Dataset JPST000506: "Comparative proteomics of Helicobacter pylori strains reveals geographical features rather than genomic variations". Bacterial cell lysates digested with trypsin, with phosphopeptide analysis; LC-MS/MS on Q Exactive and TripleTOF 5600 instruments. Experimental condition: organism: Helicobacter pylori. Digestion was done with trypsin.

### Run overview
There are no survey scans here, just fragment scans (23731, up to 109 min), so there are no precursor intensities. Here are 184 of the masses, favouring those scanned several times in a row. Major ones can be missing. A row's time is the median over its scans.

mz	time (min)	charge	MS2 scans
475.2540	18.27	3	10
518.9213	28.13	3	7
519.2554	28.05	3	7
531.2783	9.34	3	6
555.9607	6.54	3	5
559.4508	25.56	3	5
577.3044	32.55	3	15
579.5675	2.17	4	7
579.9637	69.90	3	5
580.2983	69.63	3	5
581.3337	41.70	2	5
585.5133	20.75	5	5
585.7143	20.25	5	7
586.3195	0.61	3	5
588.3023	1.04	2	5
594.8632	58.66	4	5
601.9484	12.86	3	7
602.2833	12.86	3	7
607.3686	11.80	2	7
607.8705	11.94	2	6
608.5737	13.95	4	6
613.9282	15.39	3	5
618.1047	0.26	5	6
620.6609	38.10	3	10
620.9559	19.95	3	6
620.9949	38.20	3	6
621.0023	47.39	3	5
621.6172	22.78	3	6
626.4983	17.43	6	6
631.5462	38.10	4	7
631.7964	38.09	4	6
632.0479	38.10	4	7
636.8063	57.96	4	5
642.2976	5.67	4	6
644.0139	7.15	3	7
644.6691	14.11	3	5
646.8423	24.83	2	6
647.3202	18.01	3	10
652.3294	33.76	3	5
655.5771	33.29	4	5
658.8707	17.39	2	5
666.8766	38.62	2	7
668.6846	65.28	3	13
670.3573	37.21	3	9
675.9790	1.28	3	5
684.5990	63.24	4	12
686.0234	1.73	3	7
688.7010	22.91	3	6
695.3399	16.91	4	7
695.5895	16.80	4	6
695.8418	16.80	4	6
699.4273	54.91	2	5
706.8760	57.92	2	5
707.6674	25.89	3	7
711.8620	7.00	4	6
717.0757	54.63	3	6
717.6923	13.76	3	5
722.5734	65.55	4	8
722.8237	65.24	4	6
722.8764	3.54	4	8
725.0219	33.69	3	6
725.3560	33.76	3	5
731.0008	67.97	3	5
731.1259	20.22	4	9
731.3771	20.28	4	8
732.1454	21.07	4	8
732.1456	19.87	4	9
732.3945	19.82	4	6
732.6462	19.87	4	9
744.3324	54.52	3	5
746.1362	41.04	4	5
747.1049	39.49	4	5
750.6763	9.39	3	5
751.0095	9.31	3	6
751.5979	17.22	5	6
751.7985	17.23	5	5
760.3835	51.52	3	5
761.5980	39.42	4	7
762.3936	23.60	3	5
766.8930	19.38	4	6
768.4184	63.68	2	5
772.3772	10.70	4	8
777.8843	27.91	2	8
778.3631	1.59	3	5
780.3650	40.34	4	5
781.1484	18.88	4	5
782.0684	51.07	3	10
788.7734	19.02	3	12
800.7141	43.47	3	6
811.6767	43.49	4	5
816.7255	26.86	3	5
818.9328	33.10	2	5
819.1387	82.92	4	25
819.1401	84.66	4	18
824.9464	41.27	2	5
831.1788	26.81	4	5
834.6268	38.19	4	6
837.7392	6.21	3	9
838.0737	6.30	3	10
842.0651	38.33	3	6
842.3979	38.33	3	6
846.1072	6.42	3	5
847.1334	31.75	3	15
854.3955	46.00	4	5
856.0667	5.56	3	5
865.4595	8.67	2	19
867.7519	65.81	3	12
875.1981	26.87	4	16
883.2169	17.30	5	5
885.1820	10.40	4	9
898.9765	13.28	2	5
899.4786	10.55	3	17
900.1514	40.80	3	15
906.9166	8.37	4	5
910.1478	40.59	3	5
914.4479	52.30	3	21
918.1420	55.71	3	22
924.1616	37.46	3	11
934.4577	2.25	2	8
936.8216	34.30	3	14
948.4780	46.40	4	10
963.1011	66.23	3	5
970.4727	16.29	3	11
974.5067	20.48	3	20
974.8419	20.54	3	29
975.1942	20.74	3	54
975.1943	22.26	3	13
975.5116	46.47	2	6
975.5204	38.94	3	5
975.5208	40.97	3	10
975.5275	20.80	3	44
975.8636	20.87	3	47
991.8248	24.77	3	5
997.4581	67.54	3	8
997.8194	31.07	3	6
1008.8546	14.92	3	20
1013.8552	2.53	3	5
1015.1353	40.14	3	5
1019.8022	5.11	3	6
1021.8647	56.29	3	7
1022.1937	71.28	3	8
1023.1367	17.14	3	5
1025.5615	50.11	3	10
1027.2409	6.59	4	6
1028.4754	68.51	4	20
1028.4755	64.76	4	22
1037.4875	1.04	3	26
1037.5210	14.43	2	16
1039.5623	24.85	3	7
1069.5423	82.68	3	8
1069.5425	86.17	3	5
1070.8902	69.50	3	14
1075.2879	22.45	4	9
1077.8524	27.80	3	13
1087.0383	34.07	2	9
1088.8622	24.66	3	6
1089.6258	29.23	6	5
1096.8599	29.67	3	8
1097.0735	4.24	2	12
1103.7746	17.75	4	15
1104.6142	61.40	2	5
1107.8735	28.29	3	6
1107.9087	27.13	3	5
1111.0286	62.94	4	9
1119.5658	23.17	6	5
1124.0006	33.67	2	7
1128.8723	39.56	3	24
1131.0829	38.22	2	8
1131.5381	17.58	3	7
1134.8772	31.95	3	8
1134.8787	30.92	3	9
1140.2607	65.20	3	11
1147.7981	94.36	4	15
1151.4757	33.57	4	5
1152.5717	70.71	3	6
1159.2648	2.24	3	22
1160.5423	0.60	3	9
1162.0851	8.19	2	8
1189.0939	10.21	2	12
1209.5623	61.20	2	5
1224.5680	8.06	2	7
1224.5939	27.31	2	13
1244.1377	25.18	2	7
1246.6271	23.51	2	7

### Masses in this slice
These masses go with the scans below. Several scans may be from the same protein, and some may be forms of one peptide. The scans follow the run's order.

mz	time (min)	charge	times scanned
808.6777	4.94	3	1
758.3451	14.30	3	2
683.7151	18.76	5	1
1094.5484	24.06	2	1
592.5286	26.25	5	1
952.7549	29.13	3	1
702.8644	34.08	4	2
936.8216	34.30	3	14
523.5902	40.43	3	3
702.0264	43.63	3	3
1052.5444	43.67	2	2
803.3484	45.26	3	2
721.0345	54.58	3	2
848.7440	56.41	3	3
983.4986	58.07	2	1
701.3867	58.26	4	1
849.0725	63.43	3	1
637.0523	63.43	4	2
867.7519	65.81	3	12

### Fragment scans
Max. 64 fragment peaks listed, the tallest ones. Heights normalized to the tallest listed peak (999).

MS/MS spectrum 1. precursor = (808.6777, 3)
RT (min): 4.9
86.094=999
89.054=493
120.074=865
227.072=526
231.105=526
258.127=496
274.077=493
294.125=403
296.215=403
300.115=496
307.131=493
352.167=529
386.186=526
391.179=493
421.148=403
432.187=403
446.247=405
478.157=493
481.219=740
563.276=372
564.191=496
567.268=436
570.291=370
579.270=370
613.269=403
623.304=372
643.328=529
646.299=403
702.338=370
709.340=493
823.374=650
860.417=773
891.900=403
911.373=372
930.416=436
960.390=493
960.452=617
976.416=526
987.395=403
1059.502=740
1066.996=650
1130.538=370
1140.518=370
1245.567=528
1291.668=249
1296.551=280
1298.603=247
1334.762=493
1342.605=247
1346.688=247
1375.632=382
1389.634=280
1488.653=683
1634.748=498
Sequence: GSM[+15.9949]FGFFFNENAVHDFDDALK
Reliability: very likely
Identified fragments:
823.37	y7
960.45	y8
1059.50	y9
1130.54	y10
1634.75	y14
1067.00	y18(2+)
1140.52	y19(2+)
421.15	b4-18
432.19	b5-64
352.17	internal FGF
86.09	imm(L/I)

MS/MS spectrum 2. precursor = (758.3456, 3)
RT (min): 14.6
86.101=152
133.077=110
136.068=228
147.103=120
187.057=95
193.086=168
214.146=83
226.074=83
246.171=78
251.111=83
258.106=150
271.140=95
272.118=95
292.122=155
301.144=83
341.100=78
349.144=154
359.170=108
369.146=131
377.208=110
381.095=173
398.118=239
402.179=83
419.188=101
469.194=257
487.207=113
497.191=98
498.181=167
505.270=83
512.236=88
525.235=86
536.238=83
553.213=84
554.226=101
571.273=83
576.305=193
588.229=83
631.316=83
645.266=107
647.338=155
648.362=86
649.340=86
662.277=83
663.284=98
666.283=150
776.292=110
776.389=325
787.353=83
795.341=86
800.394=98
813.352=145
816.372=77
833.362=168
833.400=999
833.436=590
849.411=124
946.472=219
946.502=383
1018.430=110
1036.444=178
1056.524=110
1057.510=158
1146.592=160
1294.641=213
Sequence: ENDGVFMSVGYQIGEAAQMVK
Reliability: very likely
Identified fragments:
776.39	y7
946.50	y9
1294.64	y12
662.28	b6
1036.44	b10
498.18	b5-17
776.29	b7-17
1018.43	b10-18

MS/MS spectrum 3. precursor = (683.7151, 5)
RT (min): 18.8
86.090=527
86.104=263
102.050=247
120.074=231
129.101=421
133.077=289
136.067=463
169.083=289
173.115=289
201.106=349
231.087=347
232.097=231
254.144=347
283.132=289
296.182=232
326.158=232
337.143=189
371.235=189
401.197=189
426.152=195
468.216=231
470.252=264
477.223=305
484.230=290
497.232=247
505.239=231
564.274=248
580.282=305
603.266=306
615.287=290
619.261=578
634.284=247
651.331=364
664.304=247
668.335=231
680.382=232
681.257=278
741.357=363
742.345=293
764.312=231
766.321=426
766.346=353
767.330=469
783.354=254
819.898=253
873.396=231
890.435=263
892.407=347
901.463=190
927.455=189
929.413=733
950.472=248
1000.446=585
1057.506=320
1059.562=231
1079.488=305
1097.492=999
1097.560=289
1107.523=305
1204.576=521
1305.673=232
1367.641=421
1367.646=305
Sequence: HTEIQESYENIDIEDLIANEPM[+15.9949]VVSMSYK picked at isotope +1
Reliability: toss-up
Identified fragments:
615.29	y5
1057.51	y9
129.10	y1-18
1204.58	y21-18(2+)
664.30	b11-17(2+)

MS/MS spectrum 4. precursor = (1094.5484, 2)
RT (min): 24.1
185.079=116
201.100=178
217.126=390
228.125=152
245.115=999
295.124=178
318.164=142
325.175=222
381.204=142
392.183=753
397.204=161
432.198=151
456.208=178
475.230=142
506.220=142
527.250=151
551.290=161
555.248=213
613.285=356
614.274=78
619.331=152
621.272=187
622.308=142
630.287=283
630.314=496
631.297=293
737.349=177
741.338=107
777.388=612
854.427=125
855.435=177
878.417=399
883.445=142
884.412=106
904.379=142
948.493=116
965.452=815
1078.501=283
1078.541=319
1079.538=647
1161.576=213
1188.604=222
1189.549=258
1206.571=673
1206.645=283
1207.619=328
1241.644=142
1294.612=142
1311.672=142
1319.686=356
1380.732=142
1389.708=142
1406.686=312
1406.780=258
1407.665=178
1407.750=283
Sequence: NLPFFYSLQLSTFPTQER
Reliability: very likely
Identified fragments:
630.31	y5
777.39	y6
878.42	y7
965.45	y8
1078.54	y9
1319.69	y11
619.33	b5
613.29	y5-17
1188.60	y10-18
1389.71	y12-17
456.21	internal PTQE

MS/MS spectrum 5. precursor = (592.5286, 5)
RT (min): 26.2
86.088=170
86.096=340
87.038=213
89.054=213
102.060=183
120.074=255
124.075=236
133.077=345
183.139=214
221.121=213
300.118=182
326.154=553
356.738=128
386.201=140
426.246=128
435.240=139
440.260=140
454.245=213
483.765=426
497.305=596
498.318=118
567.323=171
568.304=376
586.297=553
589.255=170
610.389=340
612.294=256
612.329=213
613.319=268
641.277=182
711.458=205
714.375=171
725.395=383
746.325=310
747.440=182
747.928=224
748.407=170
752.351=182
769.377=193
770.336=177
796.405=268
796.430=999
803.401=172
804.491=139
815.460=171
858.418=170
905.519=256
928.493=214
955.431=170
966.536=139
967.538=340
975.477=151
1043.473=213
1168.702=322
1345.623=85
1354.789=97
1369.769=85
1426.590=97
Sequence: RLLNITSEIKPLDISDAIAVAITHAQR
Reliability: very likely
Identified fragments:
612.33	y5
725.40	y6
796.43	y7
966.54	y9
711.46	b6
1168.70	b10
747.44	b13(2+)
567.32	y11-17(2+)
183.14	b3-18(2+)
86.10	imm(L/I)

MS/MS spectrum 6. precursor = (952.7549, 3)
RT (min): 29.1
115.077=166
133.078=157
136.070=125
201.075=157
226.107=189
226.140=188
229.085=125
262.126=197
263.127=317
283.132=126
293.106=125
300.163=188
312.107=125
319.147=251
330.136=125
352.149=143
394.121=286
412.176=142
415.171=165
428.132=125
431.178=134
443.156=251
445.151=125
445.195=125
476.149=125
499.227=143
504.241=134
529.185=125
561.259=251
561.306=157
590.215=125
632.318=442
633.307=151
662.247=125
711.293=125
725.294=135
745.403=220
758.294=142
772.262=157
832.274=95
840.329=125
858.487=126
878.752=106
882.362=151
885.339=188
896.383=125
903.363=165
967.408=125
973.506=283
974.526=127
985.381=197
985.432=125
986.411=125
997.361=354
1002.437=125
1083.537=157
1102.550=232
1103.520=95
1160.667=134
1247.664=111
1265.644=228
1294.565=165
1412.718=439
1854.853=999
Sequence: NNTDSEIEVPQGC[+57.0215]FYEDILALEGDK
Reliability: very likely
Identified fragments:
632.32	y6
745.40	y7
858.49	y8
973.51	y9
1102.55	y10
1265.64	y11
633.31	y11(2+)
1412.72	y12
1854.85	y16
330.14	b3
903.36	b8
1002.44	b9
431.18	y4-17
428.13	b4-17
885.34	b8-18

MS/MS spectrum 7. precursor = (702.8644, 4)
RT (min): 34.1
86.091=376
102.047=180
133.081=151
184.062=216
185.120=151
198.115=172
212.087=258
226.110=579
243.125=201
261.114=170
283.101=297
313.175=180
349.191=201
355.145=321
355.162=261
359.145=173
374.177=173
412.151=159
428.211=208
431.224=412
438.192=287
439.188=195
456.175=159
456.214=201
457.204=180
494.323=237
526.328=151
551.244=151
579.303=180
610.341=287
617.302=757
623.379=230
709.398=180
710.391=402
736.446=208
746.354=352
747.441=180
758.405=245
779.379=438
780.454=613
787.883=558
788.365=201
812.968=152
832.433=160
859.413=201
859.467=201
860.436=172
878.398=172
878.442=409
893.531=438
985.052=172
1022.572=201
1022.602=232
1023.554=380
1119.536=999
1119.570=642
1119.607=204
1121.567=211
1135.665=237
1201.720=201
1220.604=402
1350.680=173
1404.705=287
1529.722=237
Sequence: LAQSPLVALEIVPQETPYLEWQGAR
Reliability: very likely
Identified fragments:
746.35	y6
1119.57	y9
1220.60	y10
787.88	y13(2+)
780.45	b8
893.53	b9
1022.60	b10
1135.67	b11
779.38	y13-17(2+)
355.16	internal PQE

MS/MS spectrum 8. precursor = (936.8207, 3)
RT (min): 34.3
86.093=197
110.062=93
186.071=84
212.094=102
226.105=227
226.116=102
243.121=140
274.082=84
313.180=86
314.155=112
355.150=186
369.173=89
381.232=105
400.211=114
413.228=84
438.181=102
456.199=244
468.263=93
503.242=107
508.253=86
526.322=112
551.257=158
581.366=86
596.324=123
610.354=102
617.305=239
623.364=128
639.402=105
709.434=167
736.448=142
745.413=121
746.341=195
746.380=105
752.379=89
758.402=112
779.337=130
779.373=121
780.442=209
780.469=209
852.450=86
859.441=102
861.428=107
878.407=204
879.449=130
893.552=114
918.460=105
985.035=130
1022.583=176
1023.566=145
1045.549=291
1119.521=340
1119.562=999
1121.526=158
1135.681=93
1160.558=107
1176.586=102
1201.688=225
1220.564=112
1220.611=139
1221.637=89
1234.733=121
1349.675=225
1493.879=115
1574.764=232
The same neutral mass as scan 7, at another charge and at about the same time. Recurring here: that scan's b8, b10, b11, y9 and y10.
Sequence: LAQSPLVALEIVPQETPYLEWQGAR
Reliability: near certain
Identified fragments:
617.31	y5
859.44	y7
1119.56	y9
1220.61	y10
1349.68	y11
1574.76	y13
400.21	b4
610.35	b6
709.43	b7
780.47	b8
893.55	b9
1022.58	b10
1135.68	b11
1234.73	b12
413.23	y4-18
503.24	y8-17(2+)
779.37	y13-17(2+)

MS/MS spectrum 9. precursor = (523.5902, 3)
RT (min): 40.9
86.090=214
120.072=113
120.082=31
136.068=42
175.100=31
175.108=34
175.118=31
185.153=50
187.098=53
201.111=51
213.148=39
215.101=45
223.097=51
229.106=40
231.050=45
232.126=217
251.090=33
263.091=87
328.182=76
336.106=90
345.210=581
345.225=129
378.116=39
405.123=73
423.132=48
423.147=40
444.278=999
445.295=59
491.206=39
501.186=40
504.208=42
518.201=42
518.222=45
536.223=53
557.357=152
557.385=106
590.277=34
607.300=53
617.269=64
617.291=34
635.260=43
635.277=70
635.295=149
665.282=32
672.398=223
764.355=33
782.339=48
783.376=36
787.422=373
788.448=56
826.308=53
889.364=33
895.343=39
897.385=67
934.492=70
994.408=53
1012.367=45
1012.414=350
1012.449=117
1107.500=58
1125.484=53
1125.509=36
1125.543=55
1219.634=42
Sequence: VSYGDLFDDIVLGR
Reliability: near certain
Identified fragments:
175.12	y1
345.23	y3
557.39	y5
672.40	y6
787.42	y7
934.49	y8
1219.63	y11
635.30	b6
897.39	b8
1012.41	b9
1125.51	b10
504.21	b5-18
617.29	b6-18
764.36	b7-18
994.41	b9-18
1107.50	b10-18
607.30	a6
328.18	internal DIV
423.15	internal SYGD
491.21	internal DLFD
120.08	imm(F)

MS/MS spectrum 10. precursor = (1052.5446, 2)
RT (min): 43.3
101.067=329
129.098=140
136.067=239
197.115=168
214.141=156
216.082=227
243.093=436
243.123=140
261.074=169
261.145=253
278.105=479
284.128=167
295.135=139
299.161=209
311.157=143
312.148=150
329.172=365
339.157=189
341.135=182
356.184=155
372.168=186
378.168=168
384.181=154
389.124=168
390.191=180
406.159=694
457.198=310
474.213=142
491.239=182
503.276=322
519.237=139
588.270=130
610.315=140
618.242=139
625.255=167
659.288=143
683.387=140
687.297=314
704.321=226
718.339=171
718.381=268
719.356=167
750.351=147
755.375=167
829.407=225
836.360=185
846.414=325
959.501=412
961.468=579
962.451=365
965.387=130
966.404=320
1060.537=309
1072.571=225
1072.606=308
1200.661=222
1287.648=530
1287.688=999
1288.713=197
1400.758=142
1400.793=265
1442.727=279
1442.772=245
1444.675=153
Sequence: YNQINAISQLLQNTLENK
Reliability: very likely
Identified fragments:
390.19	y3
503.28	y4
718.38	y6
846.41	y7
959.50	y8
1072.61	y9
1200.66	y10
1287.69	y11
1400.76	y12
704.32	b6
829.41	y7-17
687.30	b6-17
378.17	a3

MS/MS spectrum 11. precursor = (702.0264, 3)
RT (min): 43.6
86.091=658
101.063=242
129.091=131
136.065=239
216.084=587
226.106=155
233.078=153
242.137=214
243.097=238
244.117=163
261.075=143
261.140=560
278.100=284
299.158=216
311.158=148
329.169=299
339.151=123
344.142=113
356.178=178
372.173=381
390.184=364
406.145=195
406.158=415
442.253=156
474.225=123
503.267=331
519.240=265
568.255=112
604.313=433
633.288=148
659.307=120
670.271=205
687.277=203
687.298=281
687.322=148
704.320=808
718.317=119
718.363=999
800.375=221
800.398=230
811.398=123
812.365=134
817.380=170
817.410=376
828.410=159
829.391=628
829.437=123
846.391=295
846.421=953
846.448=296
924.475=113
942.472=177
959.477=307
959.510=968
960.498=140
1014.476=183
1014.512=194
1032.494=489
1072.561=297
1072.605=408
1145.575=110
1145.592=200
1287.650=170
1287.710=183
Same neutral mass as scan 10, in a different charge state and at about the same time. Recurring here: that scan's b6, y4, y7, y8, y9 and y11.
Sequence: YNQINAISQLLQNTLENK
Reliability: very likely
Identified fragments:
503.27	y4
604.31	y5
718.36	y6
846.42	y7
959.51	y8
1072.61	y9
1287.71	y11
519.24	b4
633.29	b5
704.32	b6
817.41	b7
1032.49	b9
1145.59	b10
828.41	y7-18
829.39	y7-17
942.47	y8-17
687.30	b6-17
800.40	b7-17
1014.51	b9-18

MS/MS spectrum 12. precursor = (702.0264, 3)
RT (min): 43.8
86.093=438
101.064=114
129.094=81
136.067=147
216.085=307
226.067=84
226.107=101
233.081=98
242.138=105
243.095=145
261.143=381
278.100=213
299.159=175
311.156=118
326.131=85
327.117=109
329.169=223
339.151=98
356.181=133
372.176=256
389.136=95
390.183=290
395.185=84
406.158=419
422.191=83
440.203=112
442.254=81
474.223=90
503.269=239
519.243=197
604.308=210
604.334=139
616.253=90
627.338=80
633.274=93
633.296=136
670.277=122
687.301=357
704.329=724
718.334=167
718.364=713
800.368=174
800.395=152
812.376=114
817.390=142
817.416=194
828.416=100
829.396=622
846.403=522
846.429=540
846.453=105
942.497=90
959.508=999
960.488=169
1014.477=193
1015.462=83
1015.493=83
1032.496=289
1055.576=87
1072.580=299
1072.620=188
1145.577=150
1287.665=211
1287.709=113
The same precursor as scan 11 and at about the same time. The peaks in common include scan 11's b7, b9, b10, y4, y6, y7, y8 and y11.
Sequence: YNQINAISQLLQNTLENK
Reliability: very likely
Identified fragments:
503.27	y4
604.33	y5
718.36	y6
846.43	y7
959.51	y8
1072.58	y9
1287.71	y11
519.24	b4
633.30	b5
704.33	b6
817.42	b7
1032.50	b9
1145.58	b10
828.42	y7-18
829.40	y7-17
942.50	y8-17
1055.58	y9-17
389.14	b3-17
687.30	b6-17
800.40	b7-17
1014.48	b9-18
1015.49	b9-17
86.09	imm(L/I)

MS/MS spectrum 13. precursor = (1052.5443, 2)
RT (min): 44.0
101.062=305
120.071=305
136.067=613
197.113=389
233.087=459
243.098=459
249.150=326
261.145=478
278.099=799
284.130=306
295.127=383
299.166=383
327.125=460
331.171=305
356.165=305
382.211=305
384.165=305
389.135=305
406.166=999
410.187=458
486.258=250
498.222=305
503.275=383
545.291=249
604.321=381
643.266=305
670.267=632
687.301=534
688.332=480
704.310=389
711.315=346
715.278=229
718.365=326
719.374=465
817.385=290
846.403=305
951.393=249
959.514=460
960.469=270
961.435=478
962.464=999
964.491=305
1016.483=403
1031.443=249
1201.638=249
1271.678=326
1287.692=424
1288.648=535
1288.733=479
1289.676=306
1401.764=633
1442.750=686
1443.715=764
Same precursor as scan 10. Shared peaks include that scan's y4, y6, y8 and y11.
Sequence: YNQINAISQLLQNTLENK
Reliability: very likely
Identified fragments:
503.28	y4
604.32	y5
718.37	y6
959.51	y8
1287.69	y11
406.17	b3
486.26	y4-17
389.14	b3-17
687.30	b6-17

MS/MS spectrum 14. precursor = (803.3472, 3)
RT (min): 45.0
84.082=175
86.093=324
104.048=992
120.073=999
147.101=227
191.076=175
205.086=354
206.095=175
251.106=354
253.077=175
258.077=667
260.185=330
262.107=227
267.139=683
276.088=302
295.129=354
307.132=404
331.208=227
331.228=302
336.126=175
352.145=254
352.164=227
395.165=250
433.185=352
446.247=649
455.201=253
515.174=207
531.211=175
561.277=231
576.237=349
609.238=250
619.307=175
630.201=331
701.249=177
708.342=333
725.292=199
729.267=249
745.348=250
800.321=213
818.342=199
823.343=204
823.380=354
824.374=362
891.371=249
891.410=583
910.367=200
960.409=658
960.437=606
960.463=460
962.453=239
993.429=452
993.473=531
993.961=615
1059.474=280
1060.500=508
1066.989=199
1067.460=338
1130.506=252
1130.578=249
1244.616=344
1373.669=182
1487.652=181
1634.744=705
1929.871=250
Relative to scan 1, this peptide measures about 15.99 Da lighter. The peaks in common include scan 1's y7, y8, y14 and y18(2+).
Sequence: GSMFGFFFNENAVHDFDDALK
Reliability: very likely
Identified fragments:
331.23	y3
823.38	y7
960.44	y8
1487.65	y13
1634.74	y14
891.41	y15(2+)
1066.99	y18(2+)
609.24	b6-18

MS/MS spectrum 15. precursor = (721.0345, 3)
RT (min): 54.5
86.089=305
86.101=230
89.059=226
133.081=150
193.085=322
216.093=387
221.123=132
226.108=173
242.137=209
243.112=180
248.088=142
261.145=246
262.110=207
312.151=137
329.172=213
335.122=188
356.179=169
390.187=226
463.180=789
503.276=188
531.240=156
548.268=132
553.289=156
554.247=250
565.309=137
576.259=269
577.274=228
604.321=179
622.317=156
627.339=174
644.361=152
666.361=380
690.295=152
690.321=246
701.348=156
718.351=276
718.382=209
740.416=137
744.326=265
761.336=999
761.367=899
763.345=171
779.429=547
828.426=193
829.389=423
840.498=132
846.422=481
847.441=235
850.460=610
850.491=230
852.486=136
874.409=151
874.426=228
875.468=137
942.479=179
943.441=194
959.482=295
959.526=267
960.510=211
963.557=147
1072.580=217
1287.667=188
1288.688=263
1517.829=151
Compared with scan 10, the neutral mass is about 57.01 Da heavier. Recurring here: scan 10's y3, y4, y6, y7 and y11.
Sequence: [+57.0215]-YNQINAISQLLQNTLENK
Reliability: likely
Identified fragments:
390.19	y3
503.28	y4
604.32	y5
718.38	y6
846.42	y7
959.53	y8
1072.58	y9
1287.67	y11
644.36	y11(2+)
463.18	b3
690.32	b5
761.37	b6
874.43	b7
701.35	y6-17
828.43	y7-18
829.39	y7-17
942.48	y8-17
744.33	b6-17
943.44	b8-18

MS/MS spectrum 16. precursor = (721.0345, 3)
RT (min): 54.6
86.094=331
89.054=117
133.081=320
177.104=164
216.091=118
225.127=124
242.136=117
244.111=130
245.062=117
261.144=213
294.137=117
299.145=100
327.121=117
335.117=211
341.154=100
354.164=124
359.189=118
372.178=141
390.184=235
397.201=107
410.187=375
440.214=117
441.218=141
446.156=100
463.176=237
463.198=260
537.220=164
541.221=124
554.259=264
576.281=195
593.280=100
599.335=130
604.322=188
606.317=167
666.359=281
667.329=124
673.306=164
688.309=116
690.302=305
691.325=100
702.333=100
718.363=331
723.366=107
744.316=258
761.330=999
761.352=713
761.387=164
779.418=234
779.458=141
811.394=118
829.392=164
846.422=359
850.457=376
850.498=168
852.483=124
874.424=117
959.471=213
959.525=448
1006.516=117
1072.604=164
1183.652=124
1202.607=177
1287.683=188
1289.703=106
Compared with scan 10, the neutral mass is about 57.01 Da heavier. The peaks in common include scan 10's y7, y9 and y11.
Sequence: [+57.0215]-YNQINAISQLLQNTLENK
Reliability: likely
Identified fragments:
604.32	y5
718.36	y6
846.42	y7
959.53	y8
1072.60	y9
1287.68	y11
463.20	b3
576.28	b4
690.30	b5
761.35	b6
874.42	b7
1202.61	b10
372.18	y3-18
829.39	y7-17
1183.65	y10-17
446.16	b3-17
673.31	b5-17
744.32	b6-17
86.09	imm(L/I)

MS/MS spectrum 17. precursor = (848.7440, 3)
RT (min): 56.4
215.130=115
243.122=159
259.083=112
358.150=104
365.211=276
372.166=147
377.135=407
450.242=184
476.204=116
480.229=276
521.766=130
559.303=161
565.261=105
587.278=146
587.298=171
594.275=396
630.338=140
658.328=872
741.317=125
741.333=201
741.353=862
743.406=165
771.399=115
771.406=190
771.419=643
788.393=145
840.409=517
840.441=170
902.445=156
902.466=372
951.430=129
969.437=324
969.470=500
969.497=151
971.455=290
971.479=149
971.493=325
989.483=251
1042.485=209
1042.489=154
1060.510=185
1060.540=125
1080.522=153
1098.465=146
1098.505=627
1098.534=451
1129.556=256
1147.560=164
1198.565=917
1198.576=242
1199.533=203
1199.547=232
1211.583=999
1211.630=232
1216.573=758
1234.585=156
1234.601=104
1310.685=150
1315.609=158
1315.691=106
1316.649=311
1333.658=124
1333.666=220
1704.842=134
Sequence: AQLHHAIMSASSVIEEVFNDFAK
Reliability: near certain
Identified fragments:
741.35	y6
840.44	y7
969.47	y8
1098.51	y9
1211.58	y10
1310.69	y11
450.24	b4
587.30	b5
771.42	b7
902.47	b8
989.48	b9
1060.54	b10
1147.56	b11
1234.60	b12
1333.67	b13
788.39	b15(2+)
1704.84	b16
971.49	b9-18
521.77	b10-18(2+)
1129.56	b11-18
1216.57	b12-18
1316.65	b13-17
658.33	b13-18(2+)
559.30	a5

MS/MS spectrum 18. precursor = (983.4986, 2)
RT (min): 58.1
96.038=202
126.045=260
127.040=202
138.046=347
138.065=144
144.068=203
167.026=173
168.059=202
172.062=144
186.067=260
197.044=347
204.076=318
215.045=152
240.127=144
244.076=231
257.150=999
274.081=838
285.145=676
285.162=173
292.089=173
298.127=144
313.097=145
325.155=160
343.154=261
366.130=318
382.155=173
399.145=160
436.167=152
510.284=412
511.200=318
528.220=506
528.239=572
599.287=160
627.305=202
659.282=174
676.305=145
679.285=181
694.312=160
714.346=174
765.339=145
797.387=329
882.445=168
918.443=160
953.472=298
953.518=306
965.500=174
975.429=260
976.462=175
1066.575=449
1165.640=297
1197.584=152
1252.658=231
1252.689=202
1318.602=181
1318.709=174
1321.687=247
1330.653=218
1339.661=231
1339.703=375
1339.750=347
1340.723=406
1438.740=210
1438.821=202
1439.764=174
Sequence: [+57.0215]-NLNEVSSVINDTISYLK
Reliability: long shot
Identified fragments:
510.28	y4
1066.58	y9
1165.64	y10
1252.69	y11
1339.70	y12
528.24	b4
627.31	b5
714.35	b6
1321.69	y12-18

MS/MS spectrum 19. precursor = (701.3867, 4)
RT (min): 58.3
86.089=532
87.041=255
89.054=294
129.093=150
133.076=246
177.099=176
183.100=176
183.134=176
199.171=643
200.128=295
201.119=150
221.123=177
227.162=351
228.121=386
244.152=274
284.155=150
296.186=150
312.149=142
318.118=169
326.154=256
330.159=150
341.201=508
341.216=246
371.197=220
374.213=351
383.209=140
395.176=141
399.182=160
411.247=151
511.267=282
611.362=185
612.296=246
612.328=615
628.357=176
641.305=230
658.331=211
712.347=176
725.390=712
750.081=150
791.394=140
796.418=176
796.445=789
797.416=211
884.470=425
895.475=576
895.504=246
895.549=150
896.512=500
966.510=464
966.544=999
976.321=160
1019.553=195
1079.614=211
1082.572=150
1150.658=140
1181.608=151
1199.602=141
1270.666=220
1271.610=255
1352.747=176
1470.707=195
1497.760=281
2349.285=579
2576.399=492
Against scan 5, this peptide measures about 156.09 Da lighter. The peaks in common include scan 5's y5, y7 and y9.
Sequence: LLNITSEIKPLDISDAIAVAITHAQR
Reliability: near certain
Identified fragments:
374.21	y3
511.27	y4
612.33	y5
796.45	y7
895.50	y8
966.54	y9
1079.61	y10
1150.66	y11
1352.75	y13
750.08	y21(3+)
2349.29	y22
2576.40	y24
341.22	b3

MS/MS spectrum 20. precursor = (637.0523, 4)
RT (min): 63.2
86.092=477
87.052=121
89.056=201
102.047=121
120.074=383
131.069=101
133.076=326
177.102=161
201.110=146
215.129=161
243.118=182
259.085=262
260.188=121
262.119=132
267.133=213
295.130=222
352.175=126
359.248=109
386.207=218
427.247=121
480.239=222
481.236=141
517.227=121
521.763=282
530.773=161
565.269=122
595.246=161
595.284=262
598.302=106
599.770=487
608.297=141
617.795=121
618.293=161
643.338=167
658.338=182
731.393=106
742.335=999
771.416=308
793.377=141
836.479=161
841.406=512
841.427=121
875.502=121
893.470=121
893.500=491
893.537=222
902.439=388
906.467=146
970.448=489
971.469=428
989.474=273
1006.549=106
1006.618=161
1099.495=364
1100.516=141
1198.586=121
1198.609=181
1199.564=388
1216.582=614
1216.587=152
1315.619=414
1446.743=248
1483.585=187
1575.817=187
Relative to scan 17, the neutral mass is about 0.97 Da heavier. The peaks in common include scan 17's b7 and b9. Moved by the same mass: that scan's y6 to 742.34, y7 to 841.41, y8 to 970.45, y9 to 1099.50.
Sequence: AQLHHAIMSASSVIEEVFN[+0.9840]DFAK
Reliability: very likely
Identified fragments:
480.24	y4
595.28	y5
742.34	y6
841.41	y7
970.45	y8
1099.50	y9
658.34	b6
771.42	b7
989.47	b9
530.77	b10(2+)
617.80	b12(2+)
1446.74	b14
1575.82	b15
902.44	b17(2+)
971.47	b9-18
521.76	b10-18(2+)
565.27	b11-18(2+)
1216.59	b12-18
618.29	b12(2+) 13C

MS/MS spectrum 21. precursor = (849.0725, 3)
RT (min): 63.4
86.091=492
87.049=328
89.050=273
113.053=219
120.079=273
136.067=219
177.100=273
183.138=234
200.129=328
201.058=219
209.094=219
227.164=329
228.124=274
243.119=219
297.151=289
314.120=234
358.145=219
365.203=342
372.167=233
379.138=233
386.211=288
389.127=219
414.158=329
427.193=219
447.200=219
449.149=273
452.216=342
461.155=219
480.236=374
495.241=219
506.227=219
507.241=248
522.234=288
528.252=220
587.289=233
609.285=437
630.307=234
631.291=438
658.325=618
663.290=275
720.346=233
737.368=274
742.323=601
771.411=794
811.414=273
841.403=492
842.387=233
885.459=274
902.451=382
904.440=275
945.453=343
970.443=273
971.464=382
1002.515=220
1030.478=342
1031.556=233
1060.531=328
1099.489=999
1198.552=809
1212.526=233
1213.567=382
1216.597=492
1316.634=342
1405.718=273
Same neutral mass as scan 20, at another charge and at about the same time. Recurring here: scan 20's b7, y4, y6, y7, y8 and y9.
Sequence: AQLHHAIMSASSVIEEVFN[+0.9840]DFAK
Reliability: very likely
Identified fragments:
480.24	y4
742.32	y6
841.40	y7
970.44	y8
1099.49	y9
587.29	b5
771.41	b7
386.21	b7(2+)
902.45	b8
495.24	b9(2+)
1060.53	b10
971.46	y18-17(2+)
1216.60	b12-18
609.29	b12-17(2+)
1316.63	b13-17
658.33	b13-18(2+)
120.08	imm(F)

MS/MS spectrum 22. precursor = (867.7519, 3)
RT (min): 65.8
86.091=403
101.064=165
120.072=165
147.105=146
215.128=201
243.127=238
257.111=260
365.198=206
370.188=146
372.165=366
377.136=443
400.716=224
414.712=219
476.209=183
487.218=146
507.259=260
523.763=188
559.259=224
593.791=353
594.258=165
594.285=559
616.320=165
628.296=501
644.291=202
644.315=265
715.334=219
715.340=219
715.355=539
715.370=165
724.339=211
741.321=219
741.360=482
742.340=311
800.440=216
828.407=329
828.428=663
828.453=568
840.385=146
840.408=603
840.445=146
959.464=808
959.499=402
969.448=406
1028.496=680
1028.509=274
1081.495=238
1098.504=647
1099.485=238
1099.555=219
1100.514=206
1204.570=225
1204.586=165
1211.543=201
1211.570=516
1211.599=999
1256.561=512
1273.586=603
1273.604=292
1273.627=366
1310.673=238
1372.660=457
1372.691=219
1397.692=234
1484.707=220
Sequence: AQLH[+57.0215]HAIMSASSVIEEVFNDFAK
Reliability: long shot
Runners-up: [+57.0215]-AQLHHAIMSASSVIEEVFNDFAK [long shot]; AQLHH[+57.0215]AIMSASSVIEEVFNDFAK [long shot]
The peaks do not settle the modification site.
Identified fragments for the leading candidate:
594.29	y5
741.36	y6
1098.50	y9
1211.60	y10
1310.67	y11
1397.69	y12
1484.71	y13
507.26	b4
644.32	b5
715.37	b6
828.45	b7
959.50	b8
523.76	b9(2+)
1204.59	b11
101.06	y2-17(2+)
724.34	y6-17
1081.50	y9-17
1028.51	b9-18
1099.56	b10-18
1100.51	b10-17
593.79	b11-18(2+)
1273.60	b12-18
1372.69	b13-18

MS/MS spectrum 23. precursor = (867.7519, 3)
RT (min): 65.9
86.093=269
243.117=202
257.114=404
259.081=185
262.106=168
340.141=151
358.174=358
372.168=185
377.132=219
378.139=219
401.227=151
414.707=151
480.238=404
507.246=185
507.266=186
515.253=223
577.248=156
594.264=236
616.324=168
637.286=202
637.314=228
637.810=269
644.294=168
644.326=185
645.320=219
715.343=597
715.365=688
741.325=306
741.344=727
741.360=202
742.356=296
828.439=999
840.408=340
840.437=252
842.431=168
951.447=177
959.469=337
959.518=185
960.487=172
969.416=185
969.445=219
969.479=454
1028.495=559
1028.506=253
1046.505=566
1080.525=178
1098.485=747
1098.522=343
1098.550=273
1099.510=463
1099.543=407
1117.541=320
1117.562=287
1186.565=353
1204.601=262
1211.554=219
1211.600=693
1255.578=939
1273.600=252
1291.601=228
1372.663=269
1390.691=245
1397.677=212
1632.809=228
Sequence: [+57.0215]-AQLHHAIMSASSVIEEVFNDFAK
Reliability: long shot
Runners-up: AQLH[+57.0215]HAIMSASSVIEEVFNDFAK [long shot]
The peaks do not settle the modification site.
Identified fragments for the leading candidate:
480.24	y4
741.36	y6
840.44	y7
969.48	y8
1098.52	y9
1211.60	y10
1397.68	y12
507.27	b4
644.33	b5
715.37	b6
828.44	b7
1046.51	b9
1117.56	b10
1204.60	b11
1291.60	b12
1390.69	b13
1632.81	b15
951.45	y8-18
1028.51	b9-18
515.25	b9-17(2+)
1099.54	b10-18
1186.57	b11-18
1273.60	b12-18
637.31	b12-18(2+)
637.81	b12-17(2+)
1372.66	b13-18

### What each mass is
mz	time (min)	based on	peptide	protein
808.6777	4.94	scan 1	GSM[+15.9949]FGFFFNENAVHDFDDALK	a variant or close relative of hemL
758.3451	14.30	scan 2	ENDGVFMSVGYQIGEAAQMVK	Outer membrane protein (A0A7K1NYW6)
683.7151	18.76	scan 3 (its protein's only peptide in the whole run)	HTEIQESYENIDIEDLIANEPM[+15.9949]VVSMSYK picked at isotope +1 (only a guess)	a variant or close relative of gyrA, if the peptide is right (rests on one peptide)
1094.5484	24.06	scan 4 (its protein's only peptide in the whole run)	NLPFFYSLQLSTFPTQER	ABC transporter permease (A0AAC8N258) (rests on one peptide)
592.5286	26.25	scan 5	RLLNITSEIKPLDISDAIAVAITHAQR	ruvC
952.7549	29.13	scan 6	NNTDSEIEVPQGC[+57.0215]FYEDILALEGDK	site-specific DNA-methyltransferase (adenine-specific) (A0ABD7CEG4)
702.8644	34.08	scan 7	LAQSPLVALEIVPQETPYLEWQGAR	Periplasmic protein (A0ABD7CCL4)
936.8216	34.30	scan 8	LAQSPLVALEIVPQETPYLEWQGAR	Periplasmic protein (A0ABD7CCL4)
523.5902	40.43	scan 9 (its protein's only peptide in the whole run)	VSYGDLFDDIVLGR	Lipoprotein (A0AAE7TS54) (rests on one peptide)
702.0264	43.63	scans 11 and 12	YNQINAISQLLQNTLENK	a variant or close relative of Outer membrane protein (A0A7K1NYW6)
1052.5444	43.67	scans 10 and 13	YNQINAISQLLQNTLENK	a variant or close relative of Outer membrane protein (A0A7K1NYW6)
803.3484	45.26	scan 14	GSMFGFFFNENAVHDFDDALK	a variant or close relative of hemL
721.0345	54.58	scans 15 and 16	[+57.0215]-YNQINAISQLLQNTLENK (uncertain)	a variant or close relative of Outer membrane protein (A0A7K1NYW6), if the peptide is right
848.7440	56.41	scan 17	AQLHHAIMSASSVIEEVFNDFAK	2-oxoacid:ferredoxin oxidoreductase subunit alpha (A0A293SDE7)
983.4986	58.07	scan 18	[+57.0215]-NLNEVSSVINDTISYLK (only a guess)	Outer membrane protein (A0A7K1NYW6) (or a close relative), if the peptide is right
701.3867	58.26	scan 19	LLNITSEIKPLDISDAIAVAITHAQR	ruvC
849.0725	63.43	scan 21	AQLHHAIMSASSVIEEVFN[+0.9840]DFAK	2-oxoacid:ferredoxin oxidoreductase subunit alpha (A0A293SDE7)
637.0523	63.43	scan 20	AQLHHAIMSASSVIEEVFN[+0.9840]DFAK	2-oxoacid:ferredoxin oxidoreductase subunit alpha (A0A293SDE7)
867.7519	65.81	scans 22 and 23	[+57.0215]-AQLHHAIMSASSVIEEVFNDFAK (only a guess)	2-oxoacid:ferredoxin oxidoreductase subunit alpha (A0A293SDE7), if the peptide is right

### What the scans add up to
- Scans 2, 10, 11, 12 and 13: 2 peptides of Outer membrane protein (F7218_00640, A0A7K1NYW6) or of its close relatives. Scans 15, 16 and 18 may belong here too.
- Scans 5 and 19: 2 peptides of Crossover junction endodeoxyribonuclease RuvC (ruvC, O25544). These scans cover residues 127-153 of its 157 residues.